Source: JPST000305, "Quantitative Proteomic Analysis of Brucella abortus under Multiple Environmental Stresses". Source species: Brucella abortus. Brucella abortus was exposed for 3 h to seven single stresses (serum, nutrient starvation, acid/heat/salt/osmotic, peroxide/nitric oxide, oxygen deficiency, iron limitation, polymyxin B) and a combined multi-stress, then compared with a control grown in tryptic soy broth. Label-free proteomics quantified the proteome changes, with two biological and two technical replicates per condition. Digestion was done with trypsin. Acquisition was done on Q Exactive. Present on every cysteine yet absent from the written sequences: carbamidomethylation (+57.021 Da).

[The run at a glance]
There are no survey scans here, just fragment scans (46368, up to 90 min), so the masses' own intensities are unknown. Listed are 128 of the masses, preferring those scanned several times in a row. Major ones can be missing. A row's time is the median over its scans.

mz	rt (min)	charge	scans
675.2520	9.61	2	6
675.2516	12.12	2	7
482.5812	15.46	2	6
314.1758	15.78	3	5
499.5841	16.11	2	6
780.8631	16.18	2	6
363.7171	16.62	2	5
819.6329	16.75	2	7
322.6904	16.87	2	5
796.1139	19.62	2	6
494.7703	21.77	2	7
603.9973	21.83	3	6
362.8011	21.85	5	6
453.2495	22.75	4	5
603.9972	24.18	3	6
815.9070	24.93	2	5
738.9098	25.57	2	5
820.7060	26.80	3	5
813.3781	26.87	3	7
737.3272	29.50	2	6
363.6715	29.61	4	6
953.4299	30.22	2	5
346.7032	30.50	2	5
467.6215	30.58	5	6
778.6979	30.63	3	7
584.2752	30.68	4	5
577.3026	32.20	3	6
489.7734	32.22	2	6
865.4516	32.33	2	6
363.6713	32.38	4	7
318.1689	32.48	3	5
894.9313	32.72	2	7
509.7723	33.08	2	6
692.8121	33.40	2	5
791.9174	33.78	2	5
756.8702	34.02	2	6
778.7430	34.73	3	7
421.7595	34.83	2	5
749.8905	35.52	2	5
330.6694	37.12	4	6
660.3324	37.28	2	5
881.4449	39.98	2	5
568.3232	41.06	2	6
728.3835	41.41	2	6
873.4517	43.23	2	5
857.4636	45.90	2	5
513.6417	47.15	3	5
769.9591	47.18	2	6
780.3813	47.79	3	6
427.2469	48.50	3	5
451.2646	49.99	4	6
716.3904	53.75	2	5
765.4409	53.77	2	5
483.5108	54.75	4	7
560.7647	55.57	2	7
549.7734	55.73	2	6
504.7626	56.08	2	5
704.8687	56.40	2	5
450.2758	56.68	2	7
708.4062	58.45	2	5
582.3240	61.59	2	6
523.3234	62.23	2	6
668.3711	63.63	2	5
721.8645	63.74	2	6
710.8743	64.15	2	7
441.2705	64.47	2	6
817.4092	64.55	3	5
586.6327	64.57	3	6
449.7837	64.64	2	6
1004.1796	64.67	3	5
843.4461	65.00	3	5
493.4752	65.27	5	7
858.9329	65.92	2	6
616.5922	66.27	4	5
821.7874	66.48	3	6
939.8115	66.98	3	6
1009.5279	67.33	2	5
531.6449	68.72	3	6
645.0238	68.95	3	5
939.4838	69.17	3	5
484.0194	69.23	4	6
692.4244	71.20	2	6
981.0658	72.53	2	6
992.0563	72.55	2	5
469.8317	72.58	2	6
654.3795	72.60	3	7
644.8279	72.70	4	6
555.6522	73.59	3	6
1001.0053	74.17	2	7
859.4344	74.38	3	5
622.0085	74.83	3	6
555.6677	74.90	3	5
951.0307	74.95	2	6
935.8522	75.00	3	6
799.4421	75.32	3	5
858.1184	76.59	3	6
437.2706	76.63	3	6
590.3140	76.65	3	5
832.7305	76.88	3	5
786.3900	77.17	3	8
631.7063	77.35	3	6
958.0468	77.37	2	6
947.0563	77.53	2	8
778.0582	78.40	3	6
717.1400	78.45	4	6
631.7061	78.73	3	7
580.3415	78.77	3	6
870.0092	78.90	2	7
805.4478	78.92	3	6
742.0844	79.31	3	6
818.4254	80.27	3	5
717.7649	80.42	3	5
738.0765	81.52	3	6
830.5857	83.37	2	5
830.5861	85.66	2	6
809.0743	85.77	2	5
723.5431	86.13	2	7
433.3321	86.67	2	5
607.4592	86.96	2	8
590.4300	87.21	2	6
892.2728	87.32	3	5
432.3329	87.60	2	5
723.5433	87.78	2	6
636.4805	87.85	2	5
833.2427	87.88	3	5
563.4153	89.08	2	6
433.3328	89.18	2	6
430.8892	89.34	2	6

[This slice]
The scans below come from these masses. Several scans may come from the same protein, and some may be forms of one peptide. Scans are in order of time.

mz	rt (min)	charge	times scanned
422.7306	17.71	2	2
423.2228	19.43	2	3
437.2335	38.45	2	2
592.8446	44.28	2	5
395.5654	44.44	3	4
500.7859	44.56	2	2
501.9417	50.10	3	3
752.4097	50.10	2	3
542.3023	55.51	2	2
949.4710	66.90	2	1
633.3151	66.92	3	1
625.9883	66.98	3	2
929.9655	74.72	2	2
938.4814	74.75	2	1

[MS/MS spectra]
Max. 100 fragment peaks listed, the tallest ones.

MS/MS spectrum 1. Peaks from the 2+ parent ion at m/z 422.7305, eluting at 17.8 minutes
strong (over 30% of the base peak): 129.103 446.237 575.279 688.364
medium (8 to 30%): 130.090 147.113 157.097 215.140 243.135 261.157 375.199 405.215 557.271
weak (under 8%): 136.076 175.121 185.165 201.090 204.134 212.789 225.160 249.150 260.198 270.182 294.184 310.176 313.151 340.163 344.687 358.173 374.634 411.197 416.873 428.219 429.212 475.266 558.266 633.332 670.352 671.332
Hits:
1. GVLEANGGK | high, 99%
Assignments:
129.103,a2
575.279,y6
688.364,y7
446.237,y5
157.097,b2
147.113,y1
261.157,y3
215.140,int. LE-CO
557.271,y6-H2O
375.199,y4
243.135,int. LE
429.212,y5-NH3
204.134,y2
358.173,y4-NH3
671.332,y7-NH3
344.687,y7 2+
670.352,y7-H2O
270.182,b3

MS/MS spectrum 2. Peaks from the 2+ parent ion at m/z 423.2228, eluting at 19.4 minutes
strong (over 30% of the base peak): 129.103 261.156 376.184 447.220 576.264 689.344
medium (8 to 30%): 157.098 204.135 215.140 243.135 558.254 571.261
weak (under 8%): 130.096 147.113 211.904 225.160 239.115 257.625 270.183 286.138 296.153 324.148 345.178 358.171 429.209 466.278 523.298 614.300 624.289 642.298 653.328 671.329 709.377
Relative to scan 1, this peptide measures about 0.98 Da heavier. The peaks in common include that scan's b2, b3, y1, y2 and y3. Moved by the same mass, divided by the ion's charge: that scan's y4 to 376.184, y5 to 447.220, y6 to 576.264, y7 to 689.344, y7 2+ to 345.178.
Hits:
1. GVLEAN[+0.9840]GGK | high, 99%
Assignments:
129.103,a2
447.220,y5
689.344,y7
261.156,y3
576.264,y6
376.184,y4
157.098,b2
215.140,int. LE-CO
243.135,int. LE
558.254,y6-H2O
204.135,y2
147.113,y1
358.171,y4-H2O
270.183,b3
345.178,y7 2+

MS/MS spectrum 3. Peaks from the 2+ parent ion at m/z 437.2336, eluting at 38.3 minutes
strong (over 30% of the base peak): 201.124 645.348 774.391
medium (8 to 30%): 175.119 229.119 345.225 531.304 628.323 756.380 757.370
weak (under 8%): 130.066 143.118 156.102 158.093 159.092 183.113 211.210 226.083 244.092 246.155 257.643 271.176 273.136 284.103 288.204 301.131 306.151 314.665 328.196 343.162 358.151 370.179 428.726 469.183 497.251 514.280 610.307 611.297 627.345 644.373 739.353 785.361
Hits:
1. VENWGLR | high, 99%
Assignments:
645.348,y5
774.391,y6
201.124,a2
345.225,y3
531.304,y4
229.119,b2
175.119,y1
628.323,y5-NH3
757.370,y6-NH3
756.380,y6-H2O
273.136,int. NW-CO
301.131,int. NW
328.196,y3-NH3
158.093,y1-NH3
288.204,y2
159.092,imm. W
358.151,int. NWG
226.083,int. EN-H2O
514.280,y4-NH3
343.162,b3
314.665,y5-NH3 2+
257.643,y4-NH3 2+
271.176,y2-NH3
244.092,int. EN

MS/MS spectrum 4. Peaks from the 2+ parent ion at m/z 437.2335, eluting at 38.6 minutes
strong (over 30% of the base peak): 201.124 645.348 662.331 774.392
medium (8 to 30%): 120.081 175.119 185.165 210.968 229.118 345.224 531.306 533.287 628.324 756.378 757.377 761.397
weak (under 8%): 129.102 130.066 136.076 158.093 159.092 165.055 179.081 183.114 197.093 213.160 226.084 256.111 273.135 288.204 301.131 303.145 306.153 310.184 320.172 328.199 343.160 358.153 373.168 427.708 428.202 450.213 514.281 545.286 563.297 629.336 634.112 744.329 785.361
The same precursor as scan 3 and at about the same time. The peaks in common include that scan's b2, b3, y1, y2, y3, y4, y5 and y6.
Hits:
1. VENWGLR | high, 99%
Assignments:
645.348,y5
774.392,y6
201.124,a2
175.119,y1
531.306,y4
345.224,y3
229.118,b2
628.324,y5-NH3
756.378,y6-H2O
158.093,y1-NH3
358.153,int. NWG
288.204,y2
159.092,imm. W
514.281,y4-NH3
273.135,int. NW-CO
343.160,b3
301.131,int. NW
328.199,y3-NH3

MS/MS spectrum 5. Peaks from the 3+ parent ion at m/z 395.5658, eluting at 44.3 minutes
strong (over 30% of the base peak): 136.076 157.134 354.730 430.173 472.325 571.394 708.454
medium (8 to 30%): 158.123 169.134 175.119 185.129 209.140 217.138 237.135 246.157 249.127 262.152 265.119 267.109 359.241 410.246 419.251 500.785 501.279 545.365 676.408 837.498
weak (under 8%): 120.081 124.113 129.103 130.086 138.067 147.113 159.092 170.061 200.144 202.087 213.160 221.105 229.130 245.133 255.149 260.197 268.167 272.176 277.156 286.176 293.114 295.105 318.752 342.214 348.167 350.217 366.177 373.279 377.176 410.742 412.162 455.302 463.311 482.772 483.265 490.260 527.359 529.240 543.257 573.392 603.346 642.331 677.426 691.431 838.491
Hits:
1. ALYEHVLLAR | high, 99%
Assignments:
472.325,y4
571.394,y5
157.134,a2
354.730,y6 2+
136.076,imm. Y
708.454,y6
430.173,int. YEH
209.140,int. HV-CO
359.241,y3
175.119,y1
237.135,int. HV
837.498,y7
500.785,y8 2+
265.119,int. YE-CO
267.109,int. EH
185.129,b2
246.157,y2
410.246,y7-H2O 2+
419.251,y7 2+
229.130,y2-NH3
412.162,int. YEH-H2O
529.240,int. YEHV
293.114,int. YE
277.156,int. LY
342.214,y3-NH3
348.167,int. EHV-H2O
366.177,int. EHV
455.302,y4-NH3
213.160,int. VL
691.431,y6-NH3
543.257,int. LYEH
410.742,y7-NH3 2+
350.217,int. HVL

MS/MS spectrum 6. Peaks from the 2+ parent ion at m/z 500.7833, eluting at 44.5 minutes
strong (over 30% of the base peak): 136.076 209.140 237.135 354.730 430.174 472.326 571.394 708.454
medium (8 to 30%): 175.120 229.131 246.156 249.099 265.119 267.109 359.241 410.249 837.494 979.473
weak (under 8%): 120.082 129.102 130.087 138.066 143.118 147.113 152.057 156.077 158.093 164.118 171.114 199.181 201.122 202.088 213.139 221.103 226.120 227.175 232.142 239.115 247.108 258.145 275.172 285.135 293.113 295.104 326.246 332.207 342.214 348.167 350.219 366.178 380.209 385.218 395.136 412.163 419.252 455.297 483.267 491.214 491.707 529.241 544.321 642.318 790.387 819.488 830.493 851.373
Relative to scan 5, the neutral mass is about 184.12 Da lighter. The peaks in common include scan 5's y2, y3, y4, y5, y6, y6 2+, y7 and y7 2+.
Hits:
1. YEHVLLAR | high, 99%
Assignments:
571.394,y5
472.326,y4
354.730,y6 2+
136.076,imm. Y
708.454,y6
430.174,b3
209.140,int. HV-CO
237.135,int. HV
175.120,y1
359.241,y3
267.109,int. EH
249.099,int. EH-H2O
837.494,y7
246.156,y2
229.131,y2-NH3
410.249,y7-H2O 2+
412.163,b3-H2O
419.252,y7 2+
348.167,int. EHV-H2O
342.214,y3-NH3
158.093,y1-NH3
529.241,b4
293.113,b2
350.219,int. HVL
227.175,int. LL
366.178,int. EHV
455.297,y4-NH3
239.115,int. EH-CO
326.246,int. VLL
199.181,int. LL-CO
819.488,y7-H2O

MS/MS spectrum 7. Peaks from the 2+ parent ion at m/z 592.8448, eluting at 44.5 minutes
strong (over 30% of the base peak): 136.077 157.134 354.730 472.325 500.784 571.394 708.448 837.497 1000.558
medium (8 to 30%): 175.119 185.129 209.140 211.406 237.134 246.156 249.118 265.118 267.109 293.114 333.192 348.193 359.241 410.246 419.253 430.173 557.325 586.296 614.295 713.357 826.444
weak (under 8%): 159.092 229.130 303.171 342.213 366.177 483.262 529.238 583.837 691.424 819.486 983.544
The same neutral mass as scan 5, in a different charge state and at about the same time. Shared peaks include that scan's y3, y4, y5, y6, y6 2+, y7, y7 2+ and y8 2+.
Hits:
1. ALYEHVLLAR | high, 99%
Assignments:
708.448,y6
136.077,imm. Y
1000.558,y8
571.394,y5
472.325,y4
837.497,y7
354.730,y6 2+
157.134,a2
500.784,y8 2+
175.119,y1
185.129,b2
359.241,y3
557.325,y9 2+
430.173,int. YEH
586.296,a5
209.140,int. HV-CO
410.246,y7-H2O 2+
614.295,b5
237.134,int. HV
246.156,y2
267.109,int. EH
265.118,int. YE-CO
348.193,b3
419.253,y7 2+
293.114,int. YE
713.357,b6
826.444,b7
819.486,y7-H2O
529.238,int. YEHV
366.177,int. EHV
691.424,y6-NH3
229.130,y2-NH3
342.213,y3-NH3
583.837,precursor-H2O 2+

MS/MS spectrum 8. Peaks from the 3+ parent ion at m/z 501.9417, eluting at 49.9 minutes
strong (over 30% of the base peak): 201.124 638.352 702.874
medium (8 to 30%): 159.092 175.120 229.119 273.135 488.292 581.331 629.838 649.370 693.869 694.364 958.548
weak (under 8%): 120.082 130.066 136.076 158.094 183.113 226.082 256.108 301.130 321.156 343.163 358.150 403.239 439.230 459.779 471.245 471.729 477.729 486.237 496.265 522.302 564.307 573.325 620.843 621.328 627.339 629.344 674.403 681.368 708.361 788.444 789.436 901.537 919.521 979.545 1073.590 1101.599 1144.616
Relative to scan 3, this peptide measures about 630.35 Da heavier. Recurring here: that scan's b2, b3 and y1.
Hits:
1. VENWGLRPLTYR | high, 99%
Assignments:
638.352,y10 2+
702.874,y11 2+
201.124,a2
649.370,y5
488.292,y8 2+
581.331,y9 2+
175.120,y1
694.364,y11-NH3 2+
229.119,b2
958.548,y8-NH3
693.869,y11-H2O 2+
159.092,imm. W
629.838,y10-NH3 2+
273.135,int. NW-CO
788.444,y6-NH3
136.076,imm. Y
301.130,int. NW
403.239,y6 2+
439.230,y3
158.094,y1-NH3
343.163,b3
496.265,precursor-NH3 3+
358.150,int. NWG
629.344,y10-H2O 2+
321.156,y2-NH3
459.779,y7 2+

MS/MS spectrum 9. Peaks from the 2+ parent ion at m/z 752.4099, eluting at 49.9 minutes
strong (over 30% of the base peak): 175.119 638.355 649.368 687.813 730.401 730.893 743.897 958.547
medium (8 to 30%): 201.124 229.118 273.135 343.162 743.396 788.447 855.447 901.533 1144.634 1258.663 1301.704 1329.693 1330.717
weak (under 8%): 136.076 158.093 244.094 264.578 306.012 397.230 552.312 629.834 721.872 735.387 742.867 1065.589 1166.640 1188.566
Same neutral mass as scan 8, in a different charge state and at about the same time. Recurring here: scan 8's b2, b3, y1, y5 and y10 2+.
Hits:
1. VENWGLRPLTYR | high, 99%
Assignments:
638.355,y10 2+
175.119,y1
958.547,y8-NH3
649.368,y5
743.897,precursor-NH3 2+
229.118,b2
855.447,b7
1329.693,b11
1258.663,y10-NH3
1301.704,a11
743.396,precursor-H2O 2+
343.162,b3
1144.634,y9-NH3
201.124,a2
788.447,y6-NH3
901.533,y7-NH3
629.834,y10-NH3 2+
136.076,imm. Y
1166.640,b10
1065.589,b9
158.093,y1-NH3
552.312,y4
244.094,int. EN

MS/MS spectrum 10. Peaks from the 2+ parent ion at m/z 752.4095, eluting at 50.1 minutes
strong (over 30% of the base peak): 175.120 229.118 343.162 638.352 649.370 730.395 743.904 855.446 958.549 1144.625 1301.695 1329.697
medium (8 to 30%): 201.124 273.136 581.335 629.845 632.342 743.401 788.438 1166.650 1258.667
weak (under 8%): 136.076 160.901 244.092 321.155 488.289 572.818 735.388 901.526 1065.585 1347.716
The same precursor as scan 9 and at about the same time. The peaks in common include scan 9's b3, b7, b9, b10, b11, y1, y5 and y10 2+.
Hits:
1. VENWGLRPLTYR | high, 99%
Assignments:
638.352,y10 2+
175.120,y1
958.549,y8-NH3
649.370,y5
743.904,precursor-NH3 2+
229.118,b2
343.162,b3
1301.695,a11
1329.697,b11
1144.625,y9-NH3
855.446,b7
201.124,a2
1258.667,y10-NH3
743.401,precursor-H2O 2+
788.438,y6-NH3
632.342,y5-NH3
629.845,y10-NH3 2+
1166.650,b10
581.335,y9 2+
1065.585,b9
136.076,imm. Y
572.818,y9-NH3 2+
901.526,y7-NH3
488.289,y8 2+
244.092,int. EN
321.155,y2-NH3

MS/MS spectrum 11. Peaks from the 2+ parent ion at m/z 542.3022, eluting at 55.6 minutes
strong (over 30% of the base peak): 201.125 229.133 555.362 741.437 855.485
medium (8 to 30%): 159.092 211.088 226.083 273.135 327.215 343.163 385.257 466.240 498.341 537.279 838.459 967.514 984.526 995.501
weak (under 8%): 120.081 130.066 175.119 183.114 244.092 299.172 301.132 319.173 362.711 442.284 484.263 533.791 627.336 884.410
Compared with scan 3, the neutral mass is about 210.14 Da heavier. Recurring here: scan 3's b3. Shifted by that mass: scan 3's y1 to 385.257 (y3 here), y2 to 498.341 (y4 here), y3 to 555.362 (y5 here), y4 to 741.437 (y6 here), y5 to 855.485 (y7 here).
Hits:
1. VENWGLRPL | high, 99%
Assignments:
555.362,y5
855.485,y7
201.125,a2
741.437,y6
984.526,y8
273.135,int. NW-CO
838.459,y7-NH3
498.341,y4
343.163,b3
385.257,y3
159.092,imm. W
327.215,int. GLR
226.083,int. EN-H2O
362.711,y6-NH3 2+
533.791,precursor-NH3 2+
301.132,int. NW
244.092,int. EN

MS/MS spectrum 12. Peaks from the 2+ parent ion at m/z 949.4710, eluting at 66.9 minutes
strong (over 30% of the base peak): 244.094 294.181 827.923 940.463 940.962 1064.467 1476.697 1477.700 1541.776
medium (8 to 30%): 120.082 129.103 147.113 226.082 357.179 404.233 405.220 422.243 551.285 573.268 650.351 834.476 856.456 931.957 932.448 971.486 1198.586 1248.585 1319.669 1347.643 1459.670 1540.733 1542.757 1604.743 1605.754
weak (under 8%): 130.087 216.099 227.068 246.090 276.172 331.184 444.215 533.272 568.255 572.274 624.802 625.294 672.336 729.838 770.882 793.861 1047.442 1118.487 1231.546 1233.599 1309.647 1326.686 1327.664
Hits:
1. QDISQQQVDALVEQFK with a sodium ion in place of a proton (+21.982 Da); the site is not settled | fairly high, 90%
Assignments:
940.962,precursor-NH3 2+
294.181,y2
940.463,precursor-H2O 2+
1541.776,y13
827.923,y14 2+
1064.467,b9
244.094,b2
1477.700,b13 isotope
1476.697,b13
147.113,y1
1347.643,b12
120.082,imm. F
422.243,y3
357.179,b3
1248.585,b11
551.285,y4
129.103,y1-H2O
971.486,y8
834.476,y7
1459.670,b13-NH3
405.220,y3-NH3
1319.669,a12
650.351,y5
1604.743,b14
226.082,b2-H2O
404.233,y3-H2O
1309.647,y11-NH3
130.087,y1-NH3
1231.546,b11-NH3
1326.686,y11
227.068,b2-NH3
276.172,y2-H2O
572.274,b5
533.272,y4-H2O
444.215,b4
1047.442,b9-NH3
1118.487,b10-NH3
216.099,a2

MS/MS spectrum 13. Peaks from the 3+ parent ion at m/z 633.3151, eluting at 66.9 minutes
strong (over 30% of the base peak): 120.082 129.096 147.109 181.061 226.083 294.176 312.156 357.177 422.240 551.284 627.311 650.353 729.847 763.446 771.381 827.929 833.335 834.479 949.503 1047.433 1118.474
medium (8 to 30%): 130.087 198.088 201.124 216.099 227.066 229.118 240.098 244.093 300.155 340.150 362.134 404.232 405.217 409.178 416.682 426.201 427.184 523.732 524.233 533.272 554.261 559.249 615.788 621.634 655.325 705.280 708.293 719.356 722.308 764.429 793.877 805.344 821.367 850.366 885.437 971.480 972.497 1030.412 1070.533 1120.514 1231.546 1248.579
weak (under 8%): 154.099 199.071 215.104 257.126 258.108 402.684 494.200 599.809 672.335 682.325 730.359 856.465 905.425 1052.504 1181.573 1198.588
Same neutral mass as scan 12, at another charge and at about the same time. The peaks in common include scan 12's b11, y2, y3, y4, y5, y7, y8 and y14 2+.
Hits:
1. QDISQQQVDALVEQFK with a sodium ion in place of a proton (+21.982 Da); the site is not settled | fairly high, 90%
Assignments:
627.311,precursor-H2O 3+
650.353,y5
771.381,y13 2+
294.176,y2
551.284,y4
834.479,y7
226.083,b2-H2O
1047.433,b9-NH3
763.446,y6
827.929,y14 2+
120.082,imm. F
422.240,y3
1118.474,b10-NH3
357.177,b3
885.437,y15 2+
971.480,y8
405.217,y3-NH3
244.093,b2
533.272,y4-H2O
216.099,a2
201.124,int. IS
240.098,int. EQ-H2O
554.261,b5-H2O
655.325,y11-NH3 2+
130.087,y1-NH3
719.356,y12-NH3 2+
404.232,y3-H2O
227.066,b2-NH3
1070.533,y9
340.150,b3-NH3
427.184,b4-NH3
1231.546,b11-NH3
426.201,b4-H2O
229.118,int. DI
1248.579,b11
1198.588,y10
599.809,y10 2+
258.108,int. EQ
682.325,b6-H2O
1181.573,y10-NH3
257.126,int. QQ

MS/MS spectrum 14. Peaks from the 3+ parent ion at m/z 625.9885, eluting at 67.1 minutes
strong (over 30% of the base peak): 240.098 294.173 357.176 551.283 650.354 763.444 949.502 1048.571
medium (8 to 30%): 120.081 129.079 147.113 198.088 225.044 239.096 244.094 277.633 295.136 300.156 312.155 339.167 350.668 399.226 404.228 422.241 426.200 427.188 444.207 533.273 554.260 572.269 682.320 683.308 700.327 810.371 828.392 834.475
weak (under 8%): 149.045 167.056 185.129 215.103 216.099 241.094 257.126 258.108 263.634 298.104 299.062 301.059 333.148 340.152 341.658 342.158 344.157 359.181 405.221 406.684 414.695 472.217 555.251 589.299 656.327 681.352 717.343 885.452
Against scan 13, the neutral mass is about 21.98 Da lighter. The peaks in common include that scan's b2, b3, y3, y4, y5, y6 and y7. Shifted by that mass: scan 13's y8 to 949.502, y9 to 1048.571.
Hits:
1. QDISQQQVDALVEQFK | high, 99%
Assignments:
949.502,y8
650.354,y5
551.283,y4
240.098,int. EQ-H2O
763.444,y6
1048.571,y9
357.176,b3
834.475,y7
572.269,b5
300.156,int. DAL
244.094,b2
554.260,b5-H2O
533.273,y4-H2O
683.308,b6-NH3
404.228,y3-H2O
682.320,b6-H2O
399.226,int. VDAL
828.392,b7
700.327,b6
120.081,imm. F
426.200,b4-H2O
422.241,y3
147.113,y1
444.207,b4
810.371,b7-H2O
427.188,b4-NH3
339.167,b3-H2O
216.099,a2
340.152,b3-NH3
344.157,int. SQQ
257.126,int. QQ
258.108,int. EQ
215.103,int. VD
472.217,int. SQQQ
185.129,int. AL

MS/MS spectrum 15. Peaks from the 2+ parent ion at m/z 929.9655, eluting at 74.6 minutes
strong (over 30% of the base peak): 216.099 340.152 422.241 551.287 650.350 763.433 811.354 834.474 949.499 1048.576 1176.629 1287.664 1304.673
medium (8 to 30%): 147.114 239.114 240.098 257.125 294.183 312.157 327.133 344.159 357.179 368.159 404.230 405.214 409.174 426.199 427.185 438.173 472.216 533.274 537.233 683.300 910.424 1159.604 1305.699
Compared with scan 14, the neutral mass is about 17.03 Da lighter. Recurring here: that scan's y1, y3, y4, y5, y6, y7, y8 and y9. Moved by the same mass: scan 14's b3 to 340.152, b4 to 427.185, b6 to 683.300, b7 to 811.354.
Hits:
1. [-17.0265]-QDISQQQVDALVEQFK | high, 99%
Assignments:
949.499,y8
1048.576,y9
551.287,y4
650.350,y5
1176.629,y10
216.099,int. SQ
1304.673,y11
763.433,y6
834.474,y7
340.152,b3
811.354,b7
422.241,y3
1287.664,y11-NH3
312.157,a3
257.125,int. QQ
427.185,b4
537.233,b5-H2O
294.183,y2
683.300,b6
1159.604,y10-NH3
533.274,y4-H2O
344.159,int. SQQ
409.174,b4-H2O
472.216,int. SQQQ
147.114,y1
405.214,y3-NH3
404.230,y3-H2O
357.179,int. VEQ
910.424,b8

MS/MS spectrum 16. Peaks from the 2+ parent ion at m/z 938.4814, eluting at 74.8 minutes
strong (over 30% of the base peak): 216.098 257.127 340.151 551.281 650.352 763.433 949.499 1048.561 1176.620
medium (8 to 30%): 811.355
The same neutral mass as scan 14, in a different charge state, but 8 min later. Recurring here: that scan's y4, y5, y6, y8 and y9.
Hits:
1. QDISQQQVDALVEQFK | fairly high, 90%
Assignments:
949.499,y8
1048.561,y9
551.281,y4
763.433,y6
340.151,b3-NH3
1176.620,y10
216.098,a2
650.352,y5
811.355,b7-NH3

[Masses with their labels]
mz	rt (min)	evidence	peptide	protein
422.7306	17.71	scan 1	GVLEANGGK	rpsF
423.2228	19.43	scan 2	GVLEAN[+0.9840]GGK	rpsF
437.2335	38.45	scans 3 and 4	VENWGLR	rpsF
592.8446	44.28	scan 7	ALYEHVLLAR	rpsF
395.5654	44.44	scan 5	ALYEHVLLAR	rpsF
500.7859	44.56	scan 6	YEHVLLAR	rpsF
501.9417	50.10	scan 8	VENWGLRPLTYR	rpsF
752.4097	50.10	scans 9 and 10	VENWGLRPLTYR	rpsF
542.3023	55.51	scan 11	VENWGLRPL	rpsF
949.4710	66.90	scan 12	QDISQQQVDALVEQFK with a sodium ion in place of a proton (+21.982 Da) (unlocalised)	rpsF
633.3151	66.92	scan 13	QDISQQQVDALVEQFK, carrying a sodium ion in place of a proton (+21.982 Da) at an undetermined site	rpsF
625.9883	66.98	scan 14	QDISQQQVDALVEQFK	rpsF
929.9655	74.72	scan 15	[-17.0265]-QDISQQQVDALVEQFK	rpsF
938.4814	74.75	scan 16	QDISQQQVDALVEQFK	rpsF

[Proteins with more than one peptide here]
- Scans 1, 2, 3, 4, 5, 6, 7, 8, 9, 10, 11, 12, 13, 14, 15 and 16: 7 peptides of Small ribosomal subunit protein bS6 (rpsF, Q57ER2). These scans cover residues 2-36 and 40-51 of its 148 residues.